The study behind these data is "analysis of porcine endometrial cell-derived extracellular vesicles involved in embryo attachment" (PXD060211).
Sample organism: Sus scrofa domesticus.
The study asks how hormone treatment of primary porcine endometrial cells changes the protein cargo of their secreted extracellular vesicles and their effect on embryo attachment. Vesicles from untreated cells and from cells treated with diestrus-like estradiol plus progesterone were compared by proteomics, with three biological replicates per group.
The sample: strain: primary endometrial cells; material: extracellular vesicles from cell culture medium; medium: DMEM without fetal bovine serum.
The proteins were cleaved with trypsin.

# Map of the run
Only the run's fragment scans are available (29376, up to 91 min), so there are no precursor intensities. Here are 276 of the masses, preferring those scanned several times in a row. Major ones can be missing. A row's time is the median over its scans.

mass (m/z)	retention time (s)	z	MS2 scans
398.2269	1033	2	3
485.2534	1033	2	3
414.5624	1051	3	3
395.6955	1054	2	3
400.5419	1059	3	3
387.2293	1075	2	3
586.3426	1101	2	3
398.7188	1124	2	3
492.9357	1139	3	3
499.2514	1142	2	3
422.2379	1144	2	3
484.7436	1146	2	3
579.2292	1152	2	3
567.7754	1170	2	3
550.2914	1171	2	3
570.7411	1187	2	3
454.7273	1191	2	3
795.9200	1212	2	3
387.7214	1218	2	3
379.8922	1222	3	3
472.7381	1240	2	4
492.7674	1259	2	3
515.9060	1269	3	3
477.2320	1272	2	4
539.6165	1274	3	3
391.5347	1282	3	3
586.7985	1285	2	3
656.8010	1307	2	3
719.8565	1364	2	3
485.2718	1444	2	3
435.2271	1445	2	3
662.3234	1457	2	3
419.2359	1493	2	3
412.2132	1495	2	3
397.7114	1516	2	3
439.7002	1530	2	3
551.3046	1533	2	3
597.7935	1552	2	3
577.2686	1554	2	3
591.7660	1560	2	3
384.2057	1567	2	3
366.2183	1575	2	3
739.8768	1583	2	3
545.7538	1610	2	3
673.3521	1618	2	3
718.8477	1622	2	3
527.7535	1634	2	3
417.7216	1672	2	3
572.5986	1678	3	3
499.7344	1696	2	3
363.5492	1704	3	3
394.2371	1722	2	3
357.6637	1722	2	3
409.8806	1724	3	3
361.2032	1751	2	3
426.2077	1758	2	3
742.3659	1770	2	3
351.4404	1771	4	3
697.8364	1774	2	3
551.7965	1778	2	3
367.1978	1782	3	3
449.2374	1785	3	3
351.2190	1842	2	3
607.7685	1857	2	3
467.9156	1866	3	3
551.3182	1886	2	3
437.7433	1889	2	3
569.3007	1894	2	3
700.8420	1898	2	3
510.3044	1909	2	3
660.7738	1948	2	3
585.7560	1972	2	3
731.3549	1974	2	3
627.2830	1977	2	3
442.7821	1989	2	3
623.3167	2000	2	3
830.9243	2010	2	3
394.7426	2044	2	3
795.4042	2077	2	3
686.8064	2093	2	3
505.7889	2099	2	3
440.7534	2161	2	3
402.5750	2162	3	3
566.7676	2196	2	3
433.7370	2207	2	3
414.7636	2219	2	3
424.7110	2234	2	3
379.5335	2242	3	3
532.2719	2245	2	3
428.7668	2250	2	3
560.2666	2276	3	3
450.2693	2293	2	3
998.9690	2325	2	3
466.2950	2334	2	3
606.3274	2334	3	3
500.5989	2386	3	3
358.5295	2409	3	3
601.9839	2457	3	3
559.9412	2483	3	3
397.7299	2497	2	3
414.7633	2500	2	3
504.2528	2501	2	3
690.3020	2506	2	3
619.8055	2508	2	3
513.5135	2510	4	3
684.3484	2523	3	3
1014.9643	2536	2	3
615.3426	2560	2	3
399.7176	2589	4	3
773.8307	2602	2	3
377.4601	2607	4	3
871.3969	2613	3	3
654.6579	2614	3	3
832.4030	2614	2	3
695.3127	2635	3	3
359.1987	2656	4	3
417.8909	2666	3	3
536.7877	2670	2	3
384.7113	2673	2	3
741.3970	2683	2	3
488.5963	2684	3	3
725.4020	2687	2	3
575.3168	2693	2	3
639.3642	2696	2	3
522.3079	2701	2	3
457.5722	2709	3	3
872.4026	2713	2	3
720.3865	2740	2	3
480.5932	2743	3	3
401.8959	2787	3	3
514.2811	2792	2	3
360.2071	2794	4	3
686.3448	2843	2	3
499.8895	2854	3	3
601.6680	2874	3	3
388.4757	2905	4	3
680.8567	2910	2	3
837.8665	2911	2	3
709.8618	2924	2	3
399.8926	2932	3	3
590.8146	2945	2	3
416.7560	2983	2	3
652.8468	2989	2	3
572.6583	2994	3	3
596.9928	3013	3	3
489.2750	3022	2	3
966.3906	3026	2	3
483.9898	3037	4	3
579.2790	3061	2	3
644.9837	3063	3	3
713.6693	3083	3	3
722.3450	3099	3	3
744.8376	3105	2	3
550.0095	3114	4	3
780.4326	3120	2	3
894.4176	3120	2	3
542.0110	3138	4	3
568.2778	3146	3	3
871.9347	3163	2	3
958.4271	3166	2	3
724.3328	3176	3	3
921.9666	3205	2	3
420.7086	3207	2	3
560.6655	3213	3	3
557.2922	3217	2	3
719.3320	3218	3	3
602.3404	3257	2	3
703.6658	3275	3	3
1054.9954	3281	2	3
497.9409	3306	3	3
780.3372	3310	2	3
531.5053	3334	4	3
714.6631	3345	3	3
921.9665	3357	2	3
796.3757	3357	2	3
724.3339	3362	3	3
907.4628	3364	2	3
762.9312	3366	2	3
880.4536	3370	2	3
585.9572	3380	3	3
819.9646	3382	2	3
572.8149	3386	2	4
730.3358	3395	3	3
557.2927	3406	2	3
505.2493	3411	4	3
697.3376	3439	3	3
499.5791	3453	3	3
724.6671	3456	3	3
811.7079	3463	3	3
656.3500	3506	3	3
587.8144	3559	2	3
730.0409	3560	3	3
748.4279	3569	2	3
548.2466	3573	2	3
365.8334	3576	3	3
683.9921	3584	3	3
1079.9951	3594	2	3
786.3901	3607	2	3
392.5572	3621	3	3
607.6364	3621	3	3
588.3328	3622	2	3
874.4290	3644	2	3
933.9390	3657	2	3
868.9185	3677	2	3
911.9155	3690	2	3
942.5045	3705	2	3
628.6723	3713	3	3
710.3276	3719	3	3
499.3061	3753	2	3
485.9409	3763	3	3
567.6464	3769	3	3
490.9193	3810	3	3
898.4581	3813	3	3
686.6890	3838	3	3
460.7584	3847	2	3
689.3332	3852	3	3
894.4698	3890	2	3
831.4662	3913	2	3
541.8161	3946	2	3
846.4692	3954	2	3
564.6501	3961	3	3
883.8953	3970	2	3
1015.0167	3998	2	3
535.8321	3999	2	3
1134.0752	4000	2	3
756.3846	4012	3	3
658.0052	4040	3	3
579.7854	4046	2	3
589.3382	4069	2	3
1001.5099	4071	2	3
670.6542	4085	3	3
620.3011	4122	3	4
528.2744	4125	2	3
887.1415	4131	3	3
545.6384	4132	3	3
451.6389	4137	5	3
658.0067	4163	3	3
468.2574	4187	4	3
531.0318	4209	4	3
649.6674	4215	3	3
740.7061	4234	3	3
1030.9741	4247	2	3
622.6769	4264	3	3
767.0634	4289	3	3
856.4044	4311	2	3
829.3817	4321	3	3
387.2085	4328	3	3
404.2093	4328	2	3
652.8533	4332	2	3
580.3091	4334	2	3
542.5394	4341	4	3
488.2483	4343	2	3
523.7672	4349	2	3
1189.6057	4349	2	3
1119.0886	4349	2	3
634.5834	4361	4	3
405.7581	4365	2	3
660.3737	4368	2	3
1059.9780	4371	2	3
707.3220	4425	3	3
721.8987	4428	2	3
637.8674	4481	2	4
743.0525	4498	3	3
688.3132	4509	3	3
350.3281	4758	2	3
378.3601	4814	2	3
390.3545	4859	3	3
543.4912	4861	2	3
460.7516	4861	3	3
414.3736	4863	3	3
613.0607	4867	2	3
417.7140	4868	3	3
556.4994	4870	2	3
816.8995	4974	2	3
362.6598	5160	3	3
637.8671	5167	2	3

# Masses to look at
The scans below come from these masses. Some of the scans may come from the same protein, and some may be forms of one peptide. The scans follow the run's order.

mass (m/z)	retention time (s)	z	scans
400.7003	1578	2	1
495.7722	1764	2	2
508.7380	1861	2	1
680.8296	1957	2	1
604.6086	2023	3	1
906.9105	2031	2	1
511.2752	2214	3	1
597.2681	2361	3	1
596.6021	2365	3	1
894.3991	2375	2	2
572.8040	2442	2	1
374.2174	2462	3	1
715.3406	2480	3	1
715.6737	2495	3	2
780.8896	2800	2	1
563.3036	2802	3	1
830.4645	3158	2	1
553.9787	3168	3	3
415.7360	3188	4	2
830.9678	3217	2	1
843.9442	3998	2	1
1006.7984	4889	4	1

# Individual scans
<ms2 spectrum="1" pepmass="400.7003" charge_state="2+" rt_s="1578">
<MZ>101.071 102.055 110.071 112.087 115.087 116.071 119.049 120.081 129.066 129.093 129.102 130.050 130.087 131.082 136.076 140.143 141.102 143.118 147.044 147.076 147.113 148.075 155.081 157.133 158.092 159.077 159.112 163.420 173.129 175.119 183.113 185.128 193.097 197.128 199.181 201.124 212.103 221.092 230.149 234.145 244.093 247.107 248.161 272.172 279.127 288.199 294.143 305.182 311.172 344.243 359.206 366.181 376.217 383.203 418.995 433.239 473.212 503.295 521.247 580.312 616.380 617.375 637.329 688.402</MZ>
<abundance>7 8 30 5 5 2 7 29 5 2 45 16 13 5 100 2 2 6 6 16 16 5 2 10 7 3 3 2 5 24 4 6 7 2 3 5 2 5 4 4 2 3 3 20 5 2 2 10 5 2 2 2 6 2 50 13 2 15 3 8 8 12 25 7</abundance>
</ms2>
Ranking:
#1 YGFGAGTK (almost certain, 99%)
From: Ig-like domain-containing protein (A0A4X1W4H6)
Identified fragments: 147.113 -> y1, 248.161 -> y2, 305.182 -> y3, 376.217 -> y4, 433.239 -> y5, 580.312 -> y6, 637.329 -> y7, 221.092 -> b2, 129.102 -> y1-H2O, 130.087 -> y1-NH3, 230.149 -> y2-H2O, 193.097 -> a2, 120.081 -> immonium F, 136.076 -> immonium Y

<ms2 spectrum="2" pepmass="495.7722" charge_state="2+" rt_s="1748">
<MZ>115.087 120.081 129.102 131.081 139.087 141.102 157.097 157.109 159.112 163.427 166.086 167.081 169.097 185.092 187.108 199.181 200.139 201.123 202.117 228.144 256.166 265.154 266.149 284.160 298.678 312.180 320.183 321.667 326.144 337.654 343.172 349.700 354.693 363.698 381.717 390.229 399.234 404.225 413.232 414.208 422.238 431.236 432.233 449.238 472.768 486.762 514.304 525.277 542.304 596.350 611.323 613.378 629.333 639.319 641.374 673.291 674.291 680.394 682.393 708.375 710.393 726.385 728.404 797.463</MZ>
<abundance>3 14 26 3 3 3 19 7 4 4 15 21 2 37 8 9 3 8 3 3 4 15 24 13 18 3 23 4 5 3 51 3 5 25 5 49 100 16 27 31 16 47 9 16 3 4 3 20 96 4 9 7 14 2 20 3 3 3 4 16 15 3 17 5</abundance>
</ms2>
Ranking:
#1 RADAKPSVF (almost certain, 99%)
From: Ig-like domain-containing protein (A0A4X1W4H6)
Identified fragments: 166.086 -> y1, 265.154 -> y2, 449.238 -> y4, 228.144 -> b2, 343.172 -> b3, 414.208 -> b4, 542.304 -> b5, 320.183 -> b6²⁺, 726.385 -> b7, 363.698 -> b7²⁺, 413.232 -> b8²⁺, 326.144 -> b3-NH3, 525.277 -> b5-NH3, 708.375 -> b7-H2O, 354.693 -> b7-H2O²⁺, 404.225 -> b8-H2O²⁺, 486.762 -> p-H2O²⁺, 157.097 -> int PS-CO, 159.112 -> int SV-CO, 167.081 -> int PS-H2O, 169.097 -> int SV-H2O, 185.092 -> int PS, 187.108 -> int SV, 200.139 -> int AK, 266.149 -> int PSV-H2O, 284.160 -> int PSV, 120.081 -> immonium F

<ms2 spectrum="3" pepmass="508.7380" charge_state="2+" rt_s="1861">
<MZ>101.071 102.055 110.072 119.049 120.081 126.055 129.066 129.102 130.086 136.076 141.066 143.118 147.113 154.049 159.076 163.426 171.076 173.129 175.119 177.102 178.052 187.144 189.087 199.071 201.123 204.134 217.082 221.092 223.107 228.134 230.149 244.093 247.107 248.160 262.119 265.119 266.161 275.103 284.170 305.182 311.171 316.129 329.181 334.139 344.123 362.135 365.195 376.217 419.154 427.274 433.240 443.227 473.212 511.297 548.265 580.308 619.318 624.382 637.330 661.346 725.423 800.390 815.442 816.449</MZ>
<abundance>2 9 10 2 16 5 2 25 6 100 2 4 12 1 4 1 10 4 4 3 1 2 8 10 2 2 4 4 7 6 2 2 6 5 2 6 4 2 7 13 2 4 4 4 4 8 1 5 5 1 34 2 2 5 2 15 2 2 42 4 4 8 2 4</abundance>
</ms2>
Relative to scan 1, the neutral mass is about 216.08 Da heavier. Shared peaks include scan 1's y1, y2, y3, y4, y5, y6 and y7.
Ranking:
#1 ESYGFGAGTK (almost certain, 99%)
From: Ig-like domain-containing protein (A0A4X1W4H6)
Identified fragments: 147.113 -> y1, 248.160 -> y2, 305.182 -> y3, 376.217 -> y4, 433.240 -> y5, 580.308 -> y6, 637.330 -> y7, 800.390 -> y8, 217.082 -> b2, 129.102 -> y1-H2O, 130.086 -> y1-NH3, 230.149 -> y2-H2O, 619.318 -> y7-H2O, 199.071 -> b2-H2O, 362.135 -> b3-H2O, 419.154 -> b4-H2O, 102.055 -> a1, 189.087 -> a2, 101.071 -> int GA-CO, 129.066 -> int GA, 141.066 -> int GT-H2O, 159.076 -> int GT, 221.092 -> int YG, 262.119 -> int GFG, 120.081 -> immonium F, 136.076 -> immonium Y

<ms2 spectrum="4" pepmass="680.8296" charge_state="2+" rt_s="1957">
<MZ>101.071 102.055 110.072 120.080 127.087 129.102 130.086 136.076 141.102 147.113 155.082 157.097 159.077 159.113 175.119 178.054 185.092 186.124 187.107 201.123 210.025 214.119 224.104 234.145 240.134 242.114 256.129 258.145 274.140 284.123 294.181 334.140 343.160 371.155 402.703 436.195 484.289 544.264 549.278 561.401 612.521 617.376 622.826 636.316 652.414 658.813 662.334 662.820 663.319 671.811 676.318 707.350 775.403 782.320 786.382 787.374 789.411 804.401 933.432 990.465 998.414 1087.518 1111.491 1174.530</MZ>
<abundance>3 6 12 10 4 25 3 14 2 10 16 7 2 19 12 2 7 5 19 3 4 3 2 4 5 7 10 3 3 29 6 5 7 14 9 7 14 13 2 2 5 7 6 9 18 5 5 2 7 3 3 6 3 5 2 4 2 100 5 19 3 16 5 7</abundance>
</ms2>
Ranking:
#1 SVSPGEPASISC[+71.0371]R (highly likely, 90%)
From: Ig-like domain-containing protein (A0A4X1W4H6)
Identified fragments: 175.119 -> y1, 436.195 -> y3, 549.278 -> y4, 636.316 -> y5, 707.350 -> y6, 804.401 -> y7, 402.703 -> y7²⁺, 933.432 -> y8, 990.465 -> y9, 1087.518 -> y10, 544.264 -> y10²⁺, 187.107 -> b2, 274.140 -> b3, 786.382 -> y7-H2O, 787.374 -> y7-NH3, 256.129 -> b3-H2O, 159.113 -> a2, 127.087 -> int PG-CO, 155.082 -> int PG, 157.097 -> int SP-CO, 159.077 -> int AS, 185.092 -> int SP, 201.123 -> int SI, 224.104 -> int SPG-H2O, 242.114 -> int SPG, 284.123 -> int PGE, 371.155 -> int SPGE, 102.055 -> immonium E

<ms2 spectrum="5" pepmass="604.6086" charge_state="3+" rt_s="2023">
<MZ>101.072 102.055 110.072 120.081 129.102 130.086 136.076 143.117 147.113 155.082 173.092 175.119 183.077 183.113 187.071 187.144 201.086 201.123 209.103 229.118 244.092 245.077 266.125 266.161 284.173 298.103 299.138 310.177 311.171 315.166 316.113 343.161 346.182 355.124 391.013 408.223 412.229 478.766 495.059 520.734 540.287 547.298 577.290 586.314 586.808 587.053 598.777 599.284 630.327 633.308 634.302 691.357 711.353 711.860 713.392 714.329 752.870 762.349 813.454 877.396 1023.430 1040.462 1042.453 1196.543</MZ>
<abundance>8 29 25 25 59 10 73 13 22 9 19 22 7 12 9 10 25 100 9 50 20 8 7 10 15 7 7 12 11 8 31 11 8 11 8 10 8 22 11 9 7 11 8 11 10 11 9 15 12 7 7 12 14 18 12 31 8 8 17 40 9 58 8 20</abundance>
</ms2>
Ranking:
#1 VEAEDAGVYYC[+71.0371]QQHK selected as M+1 (highly likely, 90%)
From: a variant or close relative of Ig-like domain-containing protein (A0A4X1W4H6)
Identified fragments: 147.113 -> y1, 284.173 -> y2, 412.229 -> y3, 540.287 -> y4, 714.329 -> y5, 877.396 -> y6, 1040.462 -> y7, 520.734 -> y7²⁺, 1196.543 -> y9, 598.777 -> y9²⁺, 634.302 -> y10²⁺, 229.118 -> b2, 129.102 -> y1-H2O, 130.086 -> y1-NH3, 266.161 -> y2-H2O, 1023.430 -> y7-NH3, 201.123 -> a2, 173.092 -> int EA-CO, 183.077 -> int EA-H2O, 187.071 -> int DA, 201.086 -> int EA, 244.092 -> int DAG, 245.077 -> int ED, 266.125 -> int QH, 298.103 -> int AED-H2O, 316.113 -> int AED, 343.161 -> int DAGV, 101.072 -> immonium Q, 102.055 -> immonium E, 110.072 -> immonium H, 136.076 -> immonium Y, 599.284 -> y9²⁺ isotope

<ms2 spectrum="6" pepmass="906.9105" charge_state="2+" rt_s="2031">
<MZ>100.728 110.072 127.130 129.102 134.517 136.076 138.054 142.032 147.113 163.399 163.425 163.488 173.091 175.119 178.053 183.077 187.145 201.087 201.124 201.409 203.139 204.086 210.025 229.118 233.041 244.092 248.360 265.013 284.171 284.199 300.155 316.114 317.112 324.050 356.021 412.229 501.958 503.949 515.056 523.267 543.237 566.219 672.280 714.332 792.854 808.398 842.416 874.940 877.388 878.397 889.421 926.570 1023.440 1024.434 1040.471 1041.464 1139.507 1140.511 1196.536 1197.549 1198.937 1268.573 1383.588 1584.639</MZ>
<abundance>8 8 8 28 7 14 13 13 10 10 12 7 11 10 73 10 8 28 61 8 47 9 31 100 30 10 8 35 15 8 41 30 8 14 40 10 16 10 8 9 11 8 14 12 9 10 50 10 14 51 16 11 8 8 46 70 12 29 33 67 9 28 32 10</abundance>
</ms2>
Ranking:
#1 VEAEDAGVYYC[+71.0371]QQHK selected as M+2 (highly likely, 90%)
From: a variant or close relative of Ig-like domain-containing protein (A0A4X1W4H6)
Identified fragments: 147.113 -> y1, 284.171 -> y2, 412.229 -> y3, 714.332 -> y5, 877.388 -> y6, 1040.471 -> y7, 1196.536 -> y9, 229.118 -> b2, 300.155 -> b3, 672.280 -> b7, 129.102 -> y1-H2O, 523.267 -> y4-NH3, 1023.440 -> y7-NH3, 201.124 -> a2, 244.092 -> int DAG, 316.114 -> int AED, 110.072 -> immonium H, 136.076 -> immonium Y, 878.397 -> y6 isotope, 1024.434 -> y7-NH3 isotope, 1197.549 -> y9 isotope

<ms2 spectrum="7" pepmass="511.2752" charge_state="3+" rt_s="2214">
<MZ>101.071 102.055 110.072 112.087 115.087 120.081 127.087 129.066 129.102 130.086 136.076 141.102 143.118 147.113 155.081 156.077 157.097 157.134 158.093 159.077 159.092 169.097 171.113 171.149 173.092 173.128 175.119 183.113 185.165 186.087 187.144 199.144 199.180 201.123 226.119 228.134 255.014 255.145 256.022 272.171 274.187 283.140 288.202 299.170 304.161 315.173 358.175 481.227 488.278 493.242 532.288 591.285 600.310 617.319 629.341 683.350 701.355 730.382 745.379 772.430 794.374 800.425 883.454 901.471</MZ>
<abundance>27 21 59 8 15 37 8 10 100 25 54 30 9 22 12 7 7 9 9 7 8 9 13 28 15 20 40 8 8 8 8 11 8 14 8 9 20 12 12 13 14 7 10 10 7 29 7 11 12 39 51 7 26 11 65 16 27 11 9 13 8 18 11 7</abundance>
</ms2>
Ranking:
#1 TQRVDTVTPPYPR selected as M+2 (almost certain, 99%)
From: Vitronectin (VTN, P48819)
Identified fragments: 175.119 -> y1, 272.171 -> y2, 532.288 -> y4, 629.341 -> y5, 315.173 -> y5²⁺, 730.382 -> y6, 600.310 -> b5, 701.355 -> b6, 800.425 -> b7, 901.471 -> b8, 158.093 -> y1-NH3, 255.145 -> y2-NH3, 683.350 -> b6-H2O, 883.454 -> b8-H2O, 772.430 -> a7, 358.175 -> int PPY, 101.071 -> immonium Q, 112.087 -> immonium R-NH3, 136.076 -> immonium Y

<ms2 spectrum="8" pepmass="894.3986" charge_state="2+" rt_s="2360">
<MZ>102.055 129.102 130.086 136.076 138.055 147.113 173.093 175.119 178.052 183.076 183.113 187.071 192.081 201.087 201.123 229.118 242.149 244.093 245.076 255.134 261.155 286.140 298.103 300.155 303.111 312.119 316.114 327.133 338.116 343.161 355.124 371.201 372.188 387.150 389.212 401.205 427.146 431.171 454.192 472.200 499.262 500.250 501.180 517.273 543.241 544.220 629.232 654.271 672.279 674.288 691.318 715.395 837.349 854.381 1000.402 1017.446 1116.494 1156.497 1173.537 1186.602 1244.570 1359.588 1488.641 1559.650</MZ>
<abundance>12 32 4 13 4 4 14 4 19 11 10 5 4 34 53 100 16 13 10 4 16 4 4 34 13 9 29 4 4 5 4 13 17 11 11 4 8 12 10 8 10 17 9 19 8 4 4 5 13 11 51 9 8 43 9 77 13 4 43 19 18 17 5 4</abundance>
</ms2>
Ranking:
#1 VEAEDAGVYYC[+71.0371]QQNK (highly likely, 90%)
From: Ig-like domain-containing protein (A0A4X1W4H6)
Identified fragments: 147.113 -> y1, 261.155 -> y2, 389.212 -> y3, 517.273 -> y4, 691.318 -> y5, 854.381 -> y6, 1017.446 -> y7, 1173.537 -> y9, 1244.570 -> y10, 1359.588 -> y11, 1488.641 -> y12, 229.118 -> b2, 300.155 -> b3, 544.220 -> b5, 672.279 -> b7, 129.102 -> y1-H2O, 130.086 -> y1-NH3, 371.201 -> y3-H2O, 372.188 -> y3-NH3, 499.262 -> y4-H2O, 500.250 -> y4-NH3, 674.288 -> y5-NH3, 837.349 -> y6-NH3, 1156.497 -> y9-NH3, 654.271 -> b7-H2O, 201.123 -> a2, 173.093 -> int EA-CO, 183.076 -> int EA-H2O, 187.071 -> int DA, 201.087 -> int EA, 244.093 -> int DAG, 245.076 -> int ED, 298.103 -> int AED-H2O, 303.111 -> int C[+71.0371]Q, 316.114 -> int AED, 327.133 -> int YY, 338.116 -> int YC[+71.0371], 343.161 -> int DAGV, 387.150 -> int AEDA, 431.171 -> int C[+71.0371]QQ, 501.180 -> int YYC[+71.0371], 102.055 -> immonium E, 136.076 -> immonium Y

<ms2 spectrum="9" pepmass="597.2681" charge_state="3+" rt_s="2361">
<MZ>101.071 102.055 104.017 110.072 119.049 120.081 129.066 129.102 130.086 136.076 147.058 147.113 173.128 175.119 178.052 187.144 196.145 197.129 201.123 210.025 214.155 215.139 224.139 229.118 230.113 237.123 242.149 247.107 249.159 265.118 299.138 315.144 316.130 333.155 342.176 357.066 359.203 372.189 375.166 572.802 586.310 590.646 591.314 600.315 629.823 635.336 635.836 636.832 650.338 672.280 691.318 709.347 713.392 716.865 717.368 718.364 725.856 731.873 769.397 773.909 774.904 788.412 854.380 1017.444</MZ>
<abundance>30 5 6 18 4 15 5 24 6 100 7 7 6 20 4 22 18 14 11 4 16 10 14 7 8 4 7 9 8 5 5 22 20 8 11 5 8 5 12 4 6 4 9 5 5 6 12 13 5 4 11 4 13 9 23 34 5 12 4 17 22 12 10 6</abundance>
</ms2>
Ranking:
#1 VEAEDAGVYYC[+71.0371]QQNK selected as M+2 (highly likely, 90%)
From: Ig-like domain-containing protein (A0A4X1W4H6)
Identified fragments: 147.113 -> y1, 691.318 -> y5, 854.380 -> y6, 1017.444 -> y7, 229.118 -> b2, 672.280 -> b7, 129.102 -> y1-H2O, 130.086 -> y1-NH3, 372.189 -> y3-NH3, 201.123 -> a2, 101.071 -> immonium Q, 102.055 -> immonium E, 136.076 -> immonium Y

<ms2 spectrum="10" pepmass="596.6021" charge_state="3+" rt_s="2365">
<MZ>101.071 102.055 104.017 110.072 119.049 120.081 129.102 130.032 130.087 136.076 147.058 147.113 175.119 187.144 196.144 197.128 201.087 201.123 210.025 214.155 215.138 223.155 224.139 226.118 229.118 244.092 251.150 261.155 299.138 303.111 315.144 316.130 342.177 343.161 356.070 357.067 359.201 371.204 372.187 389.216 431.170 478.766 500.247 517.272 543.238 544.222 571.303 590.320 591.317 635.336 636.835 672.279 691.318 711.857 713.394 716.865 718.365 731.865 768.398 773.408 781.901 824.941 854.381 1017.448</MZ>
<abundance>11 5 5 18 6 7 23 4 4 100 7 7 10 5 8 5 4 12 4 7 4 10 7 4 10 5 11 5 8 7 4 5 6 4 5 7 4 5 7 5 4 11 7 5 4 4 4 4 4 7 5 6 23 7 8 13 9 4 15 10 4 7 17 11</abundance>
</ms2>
The same neutral mass as scan 8, at another charge and at about the same time. Recurring here: that scan's b7, y1, y2, y3, y4, y5, y6 and y7.
Ranking:
#1 VEAEDAGVYYC[+71.0371]QQNK (highly likely, 90%)
From: Ig-like domain-containing protein (A0A4X1W4H6)
Identified fragments: 147.113 -> y1, 261.155 -> y2, 389.216 -> y3, 517.272 -> y4, 691.318 -> y5, 854.381 -> y6, 1017.448 -> y7, 229.118 -> b2, 544.222 -> b5, 672.279 -> b7, 129.102 -> y1-H2O, 130.087 -> y1-NH3, 371.204 -> y3-H2O, 372.187 -> y3-NH3, 500.247 -> y4-NH3, 201.123 -> a2, 244.092 -> int DAG, 343.161 -> int DAGV, 431.170 -> int C[+71.0371]QQ, 101.071 -> immonium Q, 102.055 -> immonium E, 136.076 -> immonium Y

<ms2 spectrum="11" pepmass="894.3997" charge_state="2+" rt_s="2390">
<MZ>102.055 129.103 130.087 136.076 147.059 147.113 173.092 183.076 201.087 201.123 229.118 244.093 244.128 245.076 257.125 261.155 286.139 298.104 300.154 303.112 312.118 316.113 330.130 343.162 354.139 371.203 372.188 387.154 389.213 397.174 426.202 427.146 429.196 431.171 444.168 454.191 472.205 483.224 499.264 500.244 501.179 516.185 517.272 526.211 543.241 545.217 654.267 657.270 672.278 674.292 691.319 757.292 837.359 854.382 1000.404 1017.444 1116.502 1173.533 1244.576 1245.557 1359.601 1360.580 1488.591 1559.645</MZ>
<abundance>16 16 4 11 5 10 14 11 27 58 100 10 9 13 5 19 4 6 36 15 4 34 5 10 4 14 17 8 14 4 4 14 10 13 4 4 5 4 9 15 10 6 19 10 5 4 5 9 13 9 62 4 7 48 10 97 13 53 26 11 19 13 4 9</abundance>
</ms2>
Same neutral mass as scan 10, at another charge and at about the same time. Recurring here: scan 10's b7, y1, y2, y3, y4, y5, y6 and y7.
Ranking:
#1 VEAEDAGVYYC[+71.0371]QQNK (highly likely, 90%)
From: Ig-like domain-containing protein (A0A4X1W4H6)
Identified fragments: 147.113 -> y1, 261.155 -> y2, 389.213 -> y3, 517.272 -> y4, 691.319 -> y5, 854.382 -> y6, 1017.444 -> y7, 1116.502 -> y8, 1173.533 -> y9, 1244.576 -> y10, 1359.601 -> y11, 229.118 -> b2, 300.154 -> b3, 429.196 -> b4, 672.278 -> b7, 129.103 -> y1-H2O, 130.087 -> y1-NH3, 244.128 -> y2-NH3, 371.203 -> y3-H2O, 372.188 -> y3-NH3, 499.264 -> y4-H2O, 500.244 -> y4-NH3, 674.292 -> y5-NH3, 837.359 -> y6-NH3, 526.211 -> b5-H2O, 654.267 -> b7-H2O, 201.123 -> a2, 173.092 -> int EA-CO, 183.076 -> int EA-H2O, 201.087 -> int EA, 244.093 -> int DAG, 245.076 -> int ED, 257.125 -> int QQ, 298.104 -> int AED-H2O, 303.112 -> int C[+71.0371]Q, 312.118 -> int EAE-H2O, 316.113 -> int AED, 330.130 -> int EAE, 343.162 -> int DAGV, 426.202 -> int VYY, 431.171 -> int C[+71.0371]QQ, 483.224 -> int GVYY, 501.179 -> int YYC[+71.0371], 545.217 -> int C[+71.0371]QQN, 102.055 -> immonium E, 136.076 -> immonium Y

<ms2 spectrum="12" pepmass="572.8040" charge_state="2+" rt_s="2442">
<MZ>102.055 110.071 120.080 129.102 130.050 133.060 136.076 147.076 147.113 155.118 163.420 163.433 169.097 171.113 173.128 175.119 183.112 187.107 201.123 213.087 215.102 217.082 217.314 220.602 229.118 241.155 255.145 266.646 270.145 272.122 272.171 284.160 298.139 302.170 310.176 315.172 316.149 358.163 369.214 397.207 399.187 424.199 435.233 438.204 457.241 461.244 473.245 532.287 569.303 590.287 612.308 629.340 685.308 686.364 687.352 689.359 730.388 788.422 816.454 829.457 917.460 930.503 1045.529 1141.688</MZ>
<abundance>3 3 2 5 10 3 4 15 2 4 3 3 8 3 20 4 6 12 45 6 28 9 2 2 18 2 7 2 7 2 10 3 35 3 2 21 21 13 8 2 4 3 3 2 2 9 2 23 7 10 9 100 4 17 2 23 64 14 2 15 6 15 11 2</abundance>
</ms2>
Ranking:
#1 VDTVTPPYPR (almost certain, 99%)
From: Vitronectin (VTN, P48819)
Identified fragments: 175.119 -> y1, 272.171 -> y2, 435.233 -> y3, 532.287 -> y4, 629.340 -> y5, 315.172 -> y5²⁺, 730.388 -> y6, 829.457 -> y7, 930.503 -> y8, 1045.529 -> y9, 215.102 -> b2, 316.149 -> b3, 255.145 -> y2-NH3, 612.308 -> y5-NH3, 457.241 -> y8-NH3²⁺, 298.139 -> b3-H2O, 397.207 -> b4-H2O, 187.107 -> a2, 173.128 -> int TV-CO, 183.112 -> int TV-H2O, 201.123 -> int TV, 217.082 -> int DT, 284.160 -> int TVT-H2O, 302.170 -> int TVT, 136.076 -> immonium Y

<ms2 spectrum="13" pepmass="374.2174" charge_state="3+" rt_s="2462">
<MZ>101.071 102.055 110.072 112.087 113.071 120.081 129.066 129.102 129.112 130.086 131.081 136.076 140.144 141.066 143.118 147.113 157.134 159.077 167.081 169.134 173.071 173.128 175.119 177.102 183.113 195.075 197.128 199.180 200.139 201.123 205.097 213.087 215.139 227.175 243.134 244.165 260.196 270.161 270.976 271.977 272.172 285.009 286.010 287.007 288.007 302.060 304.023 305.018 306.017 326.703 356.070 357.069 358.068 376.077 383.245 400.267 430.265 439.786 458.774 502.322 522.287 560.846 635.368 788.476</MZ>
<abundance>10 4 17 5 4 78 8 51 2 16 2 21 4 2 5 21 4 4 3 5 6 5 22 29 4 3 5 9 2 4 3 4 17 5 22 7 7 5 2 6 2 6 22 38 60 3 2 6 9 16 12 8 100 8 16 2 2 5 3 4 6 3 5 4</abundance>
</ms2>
Ranking:
#1 GFGAGTKLELK (highly likely, 85%)
From: Ig-like domain-containing protein (A0A4X1W4H6)
Identified fragments: 147.113 -> y1, 260.196 -> y2, 502.322 -> y4, 788.476 -> y7, 430.265 -> y8²⁺, 458.774 -> y9²⁺, 205.097 -> b2, 129.102 -> y1-H2O, 130.086 -> y1-NH3, 177.102 -> a2, 102.055 -> immonium E, 120.081 -> immonium F

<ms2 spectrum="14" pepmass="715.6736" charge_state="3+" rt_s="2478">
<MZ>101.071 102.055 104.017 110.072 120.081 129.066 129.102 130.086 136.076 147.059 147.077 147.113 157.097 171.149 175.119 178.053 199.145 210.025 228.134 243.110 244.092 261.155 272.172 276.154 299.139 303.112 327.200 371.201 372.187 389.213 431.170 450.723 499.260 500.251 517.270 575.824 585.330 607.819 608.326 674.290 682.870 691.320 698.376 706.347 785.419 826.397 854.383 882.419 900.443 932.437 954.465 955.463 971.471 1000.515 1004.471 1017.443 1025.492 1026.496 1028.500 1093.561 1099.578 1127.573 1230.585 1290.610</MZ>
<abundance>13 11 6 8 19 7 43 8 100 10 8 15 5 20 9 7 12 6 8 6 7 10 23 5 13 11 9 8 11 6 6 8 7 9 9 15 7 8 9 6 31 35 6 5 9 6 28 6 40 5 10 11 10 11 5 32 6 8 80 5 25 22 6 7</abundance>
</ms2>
Ranking:
#1 ISRVEAEDAGVYYC[+71.0371]QQNK selected as M+1 (highly likely, 90%)
From: Ig-like domain-containing protein (A0A4X1W4H6)
Identified fragments: 147.113 -> y1, 261.155 -> y2, 389.213 -> y3, 517.270 -> y4, 691.320 -> y5, 854.383 -> y6, 1017.443 -> y7, 585.330 -> b5, 785.419 -> b7, 900.443 -> b8, 450.723 -> b8²⁺, 971.471 -> b9, 1028.500 -> b10, 1127.573 -> b11, 1290.610 -> b12, 129.102 -> y1-H2O, 130.086 -> y1-NH3, 371.201 -> y3-H2O, 372.187 -> y3-NH3, 499.260 -> y4-H2O, 500.251 -> y4-NH3, 674.290 -> y5-NH3, 882.419 -> b8-H2O, 954.465 -> b9-NH3, 1099.578 -> a11, 129.066 -> int AG, 157.097 -> int GV, 228.134 -> int AGV, 243.110 -> int QN, 244.092 -> int DAG, 303.112 -> int C[+71.0371]Q, 431.170 -> int C[+71.0371]QQ, 101.071 -> immonium Q, 102.055 -> immonium E, 136.076 -> immonium Y, 955.463 -> b9-NH3 isotope

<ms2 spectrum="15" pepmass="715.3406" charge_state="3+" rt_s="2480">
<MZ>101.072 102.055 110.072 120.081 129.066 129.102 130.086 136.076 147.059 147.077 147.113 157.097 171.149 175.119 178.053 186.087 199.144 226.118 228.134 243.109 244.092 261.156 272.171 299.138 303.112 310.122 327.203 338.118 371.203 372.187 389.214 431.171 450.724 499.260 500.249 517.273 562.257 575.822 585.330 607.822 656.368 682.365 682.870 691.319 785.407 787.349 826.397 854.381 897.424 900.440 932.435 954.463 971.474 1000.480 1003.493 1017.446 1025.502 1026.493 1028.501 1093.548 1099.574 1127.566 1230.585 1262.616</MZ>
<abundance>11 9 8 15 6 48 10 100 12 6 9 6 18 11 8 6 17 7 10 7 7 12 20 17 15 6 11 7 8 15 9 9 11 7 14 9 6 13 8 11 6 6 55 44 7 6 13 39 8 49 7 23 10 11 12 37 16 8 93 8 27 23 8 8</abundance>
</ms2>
Compared with scan 11, the neutral mass is about 356.22 Da heavier. Recurring here: that scan's y1, y2, y3, y4, y5, y6 and y7. Moved by the same mass: scan 11's b2 to 585.330 (b5 here), b3 to 656.368 (b6 here), b4 to 785.407 (b7 here), b7 to 1028.501 (b10 here).
Ranking:
#1 ISRVEAEDAGVYYC[+71.0371]QQNK (highly likely, 90%)
From: Ig-like domain-containing protein (A0A4X1W4H6)
Identified fragments: 147.113 -> y1, 261.156 -> y2, 389.214 -> y3, 517.273 -> y4, 691.319 -> y5, 854.381 -> y6, 1017.446 -> y7, 585.330 -> b5, 656.368 -> b6, 785.407 -> b7, 900.440 -> b8, 450.724 -> b8²⁺, 971.474 -> b9, 1028.501 -> b10, 1127.566 -> b11, 129.102 -> y1-H2O, 130.086 -> y1-NH3, 371.203 -> y3-H2O, 372.187 -> y3-NH3, 499.260 -> y4-H2O, 500.249 -> y4-NH3, 1099.574 -> a11, 129.066 -> int AG, 157.097 -> int GV, 228.134 -> int AGV, 243.109 -> int QN, 244.092 -> int DAG, 303.112 -> int C[+71.0371]Q, 310.122 -> int YC[+71.0371]-CO, 338.118 -> int YC[+71.0371], 431.171 -> int C[+71.0371]QQ, 101.072 -> immonium Q, 102.055 -> immonium E, 136.076 -> immonium Y

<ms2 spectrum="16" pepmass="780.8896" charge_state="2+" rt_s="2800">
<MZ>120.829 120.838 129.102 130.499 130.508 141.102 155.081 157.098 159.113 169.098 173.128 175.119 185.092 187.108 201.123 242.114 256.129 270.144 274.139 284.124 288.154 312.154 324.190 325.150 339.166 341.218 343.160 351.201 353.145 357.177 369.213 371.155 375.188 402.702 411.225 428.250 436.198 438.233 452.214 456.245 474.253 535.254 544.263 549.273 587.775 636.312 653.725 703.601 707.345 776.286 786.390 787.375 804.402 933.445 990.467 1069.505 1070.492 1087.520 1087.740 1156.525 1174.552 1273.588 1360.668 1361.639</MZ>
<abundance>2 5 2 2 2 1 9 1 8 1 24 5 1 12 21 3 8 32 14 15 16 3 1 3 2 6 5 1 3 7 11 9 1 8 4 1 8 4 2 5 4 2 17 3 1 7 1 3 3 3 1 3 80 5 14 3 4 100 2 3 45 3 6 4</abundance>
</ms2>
Relative to scan 4, this peptide measures about 200.12 Da heavier. Shared peaks include scan 4's y5, y6, y7, y7²⁺, y8, y9, y10 and y10²⁺. Shifted by that mass: that scan's b3 to 474.253 (b5 here).
Ranking:
#1 SLSVSPGEPASISC[+71.0371]R (highly likely, 90%)
From: Ig-like domain-containing protein (A0A4X1W4H6)
Identified fragments: 175.119 -> y1, 436.198 -> y3, 549.273 -> y4, 636.312 -> y5, 707.345 -> y6, 804.402 -> y7, 402.702 -> y7²⁺, 933.445 -> y8, 990.467 -> y9, 1087.520 -> y10, 544.263 -> y10²⁺, 1174.552 -> y11, 587.775 -> y11²⁺, 1360.668 -> y13, 201.123 -> b2, 288.154 -> b3, 474.253 -> b5, 786.390 -> y7-H2O, 787.375 -> y7-NH3, 1069.505 -> y10-H2O, 1070.492 -> y10-NH3, 535.254 -> y10-H2O²⁺, 1156.525 -> y11-H2O, 270.144 -> b3-H2O, 369.213 -> b4-H2O, 456.245 -> b5-H2O, 173.128 -> a2, 141.102 -> int PA-CO, 155.081 -> int PG, 157.098 -> int SP-CO, 159.113 -> int SV-CO, 169.098 -> int PA, 185.092 -> int SP, 187.108 -> int SV, 242.114 -> int SPG, 256.129 -> int PAS, 274.139 -> int SVS, 284.124 -> int PGE, 371.155 -> int SPGE, 452.214 -> int PGEPA

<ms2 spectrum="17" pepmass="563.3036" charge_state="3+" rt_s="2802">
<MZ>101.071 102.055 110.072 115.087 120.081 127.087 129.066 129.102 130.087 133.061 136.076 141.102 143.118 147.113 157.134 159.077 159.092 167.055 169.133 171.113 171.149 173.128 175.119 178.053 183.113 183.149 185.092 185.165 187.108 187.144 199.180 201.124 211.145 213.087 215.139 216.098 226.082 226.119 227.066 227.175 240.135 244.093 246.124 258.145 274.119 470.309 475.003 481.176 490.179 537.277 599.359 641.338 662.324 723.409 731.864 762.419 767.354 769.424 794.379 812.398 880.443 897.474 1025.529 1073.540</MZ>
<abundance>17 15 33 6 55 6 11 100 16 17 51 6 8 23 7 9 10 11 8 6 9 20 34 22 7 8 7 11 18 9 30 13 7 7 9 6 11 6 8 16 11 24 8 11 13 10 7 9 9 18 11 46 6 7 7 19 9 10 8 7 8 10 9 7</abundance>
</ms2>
Ranking:
#1 LLSWYQQKPGQSPR (more likely than not, 80%)
From: a variant or close relative of Ig-like domain-containing protein (A0A4X1W4H6), if the peptide is right
Identified fragments: 175.119 -> y1, 641.338 -> y6, 769.424 -> y7, 897.474 -> y8, 1025.529 -> y9, 227.175 -> b2, 880.443 -> y8-NH3, 199.180 -> a2, 101.071 -> immonium Q, 136.076 -> immonium Y, 159.092 -> immonium W

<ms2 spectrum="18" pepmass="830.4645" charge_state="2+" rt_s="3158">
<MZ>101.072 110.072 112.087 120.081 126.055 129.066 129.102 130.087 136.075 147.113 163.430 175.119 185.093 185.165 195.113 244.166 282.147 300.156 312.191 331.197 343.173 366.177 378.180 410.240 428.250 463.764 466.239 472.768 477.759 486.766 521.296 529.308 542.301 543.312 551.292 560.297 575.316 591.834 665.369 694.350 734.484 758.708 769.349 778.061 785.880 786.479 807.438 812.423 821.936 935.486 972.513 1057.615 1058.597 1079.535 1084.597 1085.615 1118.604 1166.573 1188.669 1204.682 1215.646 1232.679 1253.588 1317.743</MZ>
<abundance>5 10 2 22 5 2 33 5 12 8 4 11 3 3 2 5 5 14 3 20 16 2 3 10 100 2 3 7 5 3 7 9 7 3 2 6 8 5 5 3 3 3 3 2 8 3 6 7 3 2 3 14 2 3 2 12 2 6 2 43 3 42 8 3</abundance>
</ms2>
Relative to scan 2, this peptide measures about 669.38 Da heavier. Shared peaks include that scan's b3 and b5. Shifted by that mass: that scan's y4 to 1118.604 (y10 here).
Ranking:
#1 RADAKPSVFIFPPSK (almost certain, 99%)
From: Ig-like domain-containing protein (A0A4X1W4H6)
Identified fragments: 147.113 -> y1, 331.197 -> y3, 428.250 -> y4, 575.316 -> y5, 1118.604 -> y10, 1317.743 -> y12, 343.173 -> b3, 542.301 -> b5, 972.513 -> b9, 486.766 -> b9²⁺, 1085.615 -> b10, 543.312 -> b10²⁺, 1232.679 -> b11, 665.369 -> b12²⁺, 129.102 -> y1-H2O, 130.087 -> y1-NH3, 410.240 -> y4-H2O, 807.438 -> b8-H2O, 477.759 -> b9-H2O²⁺, 1215.646 -> b11-NH3, 1057.615 -> a10, 1204.682 -> a11, 821.936 -> p-NH3²⁺, 185.093 -> int PS, 195.113 -> int PP, 282.147 -> int PPS, 112.087 -> immonium R-NH3, 120.081 -> immonium F

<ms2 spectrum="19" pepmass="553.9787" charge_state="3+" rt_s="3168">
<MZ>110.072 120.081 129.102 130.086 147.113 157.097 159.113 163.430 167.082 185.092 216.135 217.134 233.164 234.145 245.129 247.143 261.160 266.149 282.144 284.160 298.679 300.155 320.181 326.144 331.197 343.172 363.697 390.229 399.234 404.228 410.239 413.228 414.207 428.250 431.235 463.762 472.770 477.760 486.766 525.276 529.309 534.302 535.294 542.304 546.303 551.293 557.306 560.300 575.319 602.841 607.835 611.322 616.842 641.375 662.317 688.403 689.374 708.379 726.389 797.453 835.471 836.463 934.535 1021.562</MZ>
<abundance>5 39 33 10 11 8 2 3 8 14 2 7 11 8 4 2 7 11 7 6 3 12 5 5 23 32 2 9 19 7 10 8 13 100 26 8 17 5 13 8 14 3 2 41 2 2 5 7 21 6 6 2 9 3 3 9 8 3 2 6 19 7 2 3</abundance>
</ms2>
Same neutral mass as scan 18, in a different charge state and at about the same time. Shared peaks include scan 18's b3, b5, b9²⁺, y1, y3, y4 and y5.
Ranking:
#1 RADAKPSVFIFPPSK (almost certain, 99%)
From: Ig-like domain-containing protein (A0A4X1W4H6)
Identified fragments: 147.113 -> y1, 234.145 -> y2, 331.197 -> y3, 428.250 -> y4, 575.319 -> y5, 688.403 -> y6, 835.471 -> y7, 934.535 -> y8, 1021.562 -> y9, 343.172 -> b3, 414.207 -> b4, 542.304 -> b5, 320.181 -> b6²⁺, 726.389 -> b7, 363.697 -> b7²⁺, 413.228 -> b8²⁺, 486.766 -> b9²⁺, 616.842 -> b11²⁺, 129.102 -> y1-H2O, 130.086 -> y1-NH3, 216.135 -> y2-H2O, 157.097 -> y3-H2O²⁺, 410.239 -> y4-H2O, 557.306 -> y5-H2O, 326.144 -> b3-NH3, 525.276 -> b5-NH3, 708.379 -> b7-H2O, 404.228 -> b8-H2O²⁺, 477.760 -> b9-H2O²⁺, 534.302 -> b10-H2O²⁺, 607.835 -> b11-H2O²⁺, 167.082 -> int PS-H2O, 185.092 -> int PS, 217.134 -> int FP-CO, 233.164 -> int FI-CO, 245.129 -> int FP, 247.143 -> int VF, 261.160 -> int FI, 266.149 -> int PSV-H2O, 282.144 -> int PPS, 284.160 -> int PSV, 120.081 -> immonium F

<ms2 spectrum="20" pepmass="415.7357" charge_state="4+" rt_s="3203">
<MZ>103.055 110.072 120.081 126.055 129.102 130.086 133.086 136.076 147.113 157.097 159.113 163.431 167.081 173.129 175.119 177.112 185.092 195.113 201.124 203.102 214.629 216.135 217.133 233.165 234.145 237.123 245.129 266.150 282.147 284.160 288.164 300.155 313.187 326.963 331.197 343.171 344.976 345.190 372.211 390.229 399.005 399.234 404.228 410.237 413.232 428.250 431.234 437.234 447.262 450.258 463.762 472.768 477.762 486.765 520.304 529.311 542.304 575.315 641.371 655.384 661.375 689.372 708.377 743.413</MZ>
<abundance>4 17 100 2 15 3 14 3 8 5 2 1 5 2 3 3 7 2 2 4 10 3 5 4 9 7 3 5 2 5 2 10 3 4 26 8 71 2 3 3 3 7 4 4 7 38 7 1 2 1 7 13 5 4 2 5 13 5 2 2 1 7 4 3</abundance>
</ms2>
Same neutral mass as scan 19, at another charge. Shared peaks include scan 19's b5, b8²⁺, b9²⁺, y1, y2, y3, y4 and y5.
Ranking:
#1 RADAKPSVFIFPPSK (almost certain, 99%)
From: Ig-like domain-containing protein (A0A4X1W4H6)
Identified fragments: 147.113 -> y1, 234.145 -> y2, 331.197 -> y3, 428.250 -> y4, 214.629 -> y4²⁺, 575.315 -> y5, 288.164 -> y5²⁺, 343.171 -> b3, 542.304 -> b5, 413.232 -> b8²⁺, 486.765 -> b9²⁺, 129.102 -> y1-H2O, 130.086 -> y1-NH3, 216.135 -> y2-H2O, 313.187 -> y3-H2O, 157.097 -> y3-H2O²⁺, 410.237 -> y4-H2O, 743.413 -> y14-H2O²⁺, 708.377 -> b7-H2O, 404.228 -> b8-H2O²⁺, 477.762 -> b9-H2O²⁺, 167.081 -> int PS-H2O, 185.092 -> int PS, 195.113 -> int PP, 217.133 -> int FP-CO, 245.129 -> int FP, 266.150 -> int PSV-H2O, 282.147 -> int PPS, 284.160 -> int PSV, 447.262 -> int SVFI, 120.081 -> immonium F

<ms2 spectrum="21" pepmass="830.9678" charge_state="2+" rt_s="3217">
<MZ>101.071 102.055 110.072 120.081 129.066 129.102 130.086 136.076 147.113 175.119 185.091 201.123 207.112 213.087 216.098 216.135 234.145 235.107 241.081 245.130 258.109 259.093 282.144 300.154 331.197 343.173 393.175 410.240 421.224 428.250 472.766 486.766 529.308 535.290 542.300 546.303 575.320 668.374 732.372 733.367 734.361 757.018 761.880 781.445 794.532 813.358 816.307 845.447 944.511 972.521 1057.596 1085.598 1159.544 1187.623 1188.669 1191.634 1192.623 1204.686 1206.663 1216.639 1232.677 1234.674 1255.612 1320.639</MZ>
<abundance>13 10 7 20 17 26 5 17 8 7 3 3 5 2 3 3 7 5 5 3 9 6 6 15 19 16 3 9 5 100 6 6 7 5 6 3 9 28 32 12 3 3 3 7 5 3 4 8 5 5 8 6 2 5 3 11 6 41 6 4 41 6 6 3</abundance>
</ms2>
Ranking:
#1 RADAKPSVFIFPPSK selected as M+1 (almost certain, 99%)
From: Ig-like domain-containing protein (A0A4X1W4H6)
Identified fragments: 147.113 -> y1, 234.145 -> y2, 331.197 -> y3, 428.250 -> y4, 575.320 -> y5, 343.173 -> b3, 542.300 -> b5, 972.521 -> b9, 486.766 -> b9²⁺, 1085.598 -> b10, 1232.677 -> b11, 129.102 -> y1-H2O, 130.086 -> y1-NH3, 216.135 -> y2-H2O, 410.240 -> y4-H2O, 1204.686 -> a11, 258.109 -> int ADA, 282.144 -> int PPS, 120.081 -> immonium F

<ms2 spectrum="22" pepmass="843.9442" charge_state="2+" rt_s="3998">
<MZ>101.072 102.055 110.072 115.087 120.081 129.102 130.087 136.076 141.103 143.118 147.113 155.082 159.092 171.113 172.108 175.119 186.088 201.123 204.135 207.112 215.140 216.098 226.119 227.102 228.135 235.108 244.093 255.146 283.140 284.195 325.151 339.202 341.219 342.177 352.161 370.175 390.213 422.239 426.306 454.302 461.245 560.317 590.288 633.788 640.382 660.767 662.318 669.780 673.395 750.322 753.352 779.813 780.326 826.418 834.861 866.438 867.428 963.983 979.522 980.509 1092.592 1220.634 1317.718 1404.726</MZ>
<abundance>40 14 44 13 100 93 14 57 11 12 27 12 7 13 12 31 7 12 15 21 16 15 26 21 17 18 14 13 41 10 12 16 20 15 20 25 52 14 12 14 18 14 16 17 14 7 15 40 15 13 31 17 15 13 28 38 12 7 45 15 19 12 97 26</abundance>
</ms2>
Ranking:
#1 PGQSPQLLIYEATNR (almost certain, 99%)
From: Ig-like domain-containing protein (A0A4X1W4H6)
Identified fragments: 175.119 -> y1, 390.213 -> y3, 461.245 -> y4, 590.288 -> y5, 753.352 -> y6, 866.438 -> y7, 979.522 -> y8, 1092.592 -> y9, 1317.718 -> y11, 155.082 -> b2, 283.140 -> b3, 370.175 -> b4, 352.161 -> b4-H2O, 255.146 -> a3, 342.177 -> a4, 339.202 -> int PQL, 101.072 -> immonium Q, 102.055 -> immonium E, 136.076 -> immonium Y

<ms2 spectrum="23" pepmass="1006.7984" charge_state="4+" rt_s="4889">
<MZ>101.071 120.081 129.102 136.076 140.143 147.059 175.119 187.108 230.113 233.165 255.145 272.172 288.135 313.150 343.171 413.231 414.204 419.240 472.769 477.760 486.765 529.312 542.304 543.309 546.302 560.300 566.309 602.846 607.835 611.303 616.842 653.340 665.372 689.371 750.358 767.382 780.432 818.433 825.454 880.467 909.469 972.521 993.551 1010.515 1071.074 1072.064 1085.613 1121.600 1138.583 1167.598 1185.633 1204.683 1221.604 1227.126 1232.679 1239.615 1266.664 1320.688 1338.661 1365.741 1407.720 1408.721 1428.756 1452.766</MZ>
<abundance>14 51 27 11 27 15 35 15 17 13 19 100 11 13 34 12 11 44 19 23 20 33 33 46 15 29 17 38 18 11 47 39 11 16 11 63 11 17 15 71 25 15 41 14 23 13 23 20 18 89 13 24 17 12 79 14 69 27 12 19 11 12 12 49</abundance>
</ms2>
Ranking:
#1 RADAKPSVFIFPPSKEQLETQTVSVVC[+71.0371]LLNSFFPR selected as M+2 (highly likely, 85%)
From: Ig-like domain-containing protein (A0A4X1W4H6)
Identified fragments: 175.119 -> y1, 272.172 -> y2, 419.240 -> y3, 566.309 -> y4, 653.340 -> y5, 767.382 -> y6, 880.467 -> y7, 993.551 -> y8, 1167.598 -> y9, 1266.664 -> y10, 1365.741 -> y11, 1452.766 -> y12, 343.171 -> b3, 542.304 -> b5, 825.454 -> b8, 413.231 -> b8²⁺, 972.521 -> b9, 486.765 -> b9²⁺, 1085.613 -> b10, 543.309 -> b10²⁺, 1232.679 -> b11, 616.842 -> b11²⁺, 665.372 -> b12²⁺, 1071.074 -> b19²⁺, 1121.600 -> b20²⁺, 1185.633 -> b21²⁺, 255.145 -> y2-NH3, 750.358 -> y6-NH3, 818.433 -> y14-NH3²⁺, 477.760 -> b9-H2O²⁺, 607.835 -> b11-H2O²⁺, 1320.688 -> b24-NH3²⁺, 1204.683 -> a11, 187.108 -> int SV, 230.113 -> int TQ, 288.135 -> int C[+71.0371]L, 101.071 -> immonium Q, 120.081 -> immonium F

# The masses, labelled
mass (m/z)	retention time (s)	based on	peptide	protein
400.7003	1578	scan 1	YGFGAGTK	Ig-like domain-containing protein (A0A4X1W4H6)
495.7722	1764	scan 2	RADAKPSVF	Ig-like domain-containing protein (A0A4X1W4H6)
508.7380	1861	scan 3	ESYGFGAGTK	Ig-like domain-containing protein (A0A4X1W4H6)
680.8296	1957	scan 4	SVSPGEPASISC[+71.0371]R	Ig-like domain-containing protein (A0A4X1W4H6)
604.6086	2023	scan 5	VEAEDAGVYYC[+71.0371]QQHK selected as M+1	a variant or close relative of Ig-like domain-containing protein (A0A4X1W4H6)
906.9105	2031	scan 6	VEAEDAGVYYC[+71.0371]QQHK selected as M+2	a variant or close relative of Ig-like domain-containing protein (A0A4X1W4H6)
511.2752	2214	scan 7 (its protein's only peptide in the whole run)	TQRVDTVTPPYPR selected as M+2	VTN (rests on one peptide)
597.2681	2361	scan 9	VEAEDAGVYYC[+71.0371]QQNK selected as M+2	Ig-like domain-containing protein (A0A4X1W4H6)
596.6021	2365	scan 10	VEAEDAGVYYC[+71.0371]QQNK	Ig-like domain-containing protein (A0A4X1W4H6)
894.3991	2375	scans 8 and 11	VEAEDAGVYYC[+71.0371]QQNK	Ig-like domain-containing protein (A0A4X1W4H6)
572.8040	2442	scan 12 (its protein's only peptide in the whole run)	VDTVTPPYPR	VTN (rests on one peptide)
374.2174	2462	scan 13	GFGAGTKLELK	Ig-like domain-containing protein (A0A4X1W4H6)
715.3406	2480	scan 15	ISRVEAEDAGVYYC[+71.0371]QQNK	Ig-like domain-containing protein (A0A4X1W4H6)
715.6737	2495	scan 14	ISRVEAEDAGVYYC[+71.0371]QQNK selected as M+1	Ig-like domain-containing protein (A0A4X1W4H6)
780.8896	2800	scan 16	SLSVSPGEPASISC[+71.0371]R	Ig-like domain-containing protein (A0A4X1W4H6)
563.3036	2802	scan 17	LLSWYQQKPGQSPR (uncertain)	a variant or close relative of Ig-like domain-containing protein (A0A4X1W4H6), if the peptide is right
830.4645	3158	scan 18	RADAKPSVFIFPPSK	Ig-like domain-containing protein (A0A4X1W4H6)
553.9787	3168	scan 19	RADAKPSVFIFPPSK	Ig-like domain-containing protein (A0A4X1W4H6)
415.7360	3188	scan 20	RADAKPSVFIFPPSK	Ig-like domain-containing protein (A0A4X1W4H6)
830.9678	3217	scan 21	RADAKPSVFIFPPSK selected as M+1	Ig-like domain-containing protein (A0A4X1W4H6)
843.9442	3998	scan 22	PGQSPQLLIYEATNR	Ig-like domain-containing protein (A0A4X1W4H6)
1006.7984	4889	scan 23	RADAKPSVFIFPPSKEQLETQTVSVVC[+71.0371]LLNSFFPR selected as M+2	Ig-like domain-containing protein (A0A4X1W4H6)

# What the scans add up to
- Scans 1, 2, 3, 4, 5, 6, 8, 9, 10, 11, 13, 14, 15, 16, 18, 19, 20, 21, 22 and 23: 12 peptides of Ig-like domain-containing protein (A0A4X1W4H6) or of its close relatives. Scan 17 may belong here too.
- Scans 7 and 12: 2 peptides of Vitronectin (VTN, P48819). These scans cover residues 432-444 of its 459 residues.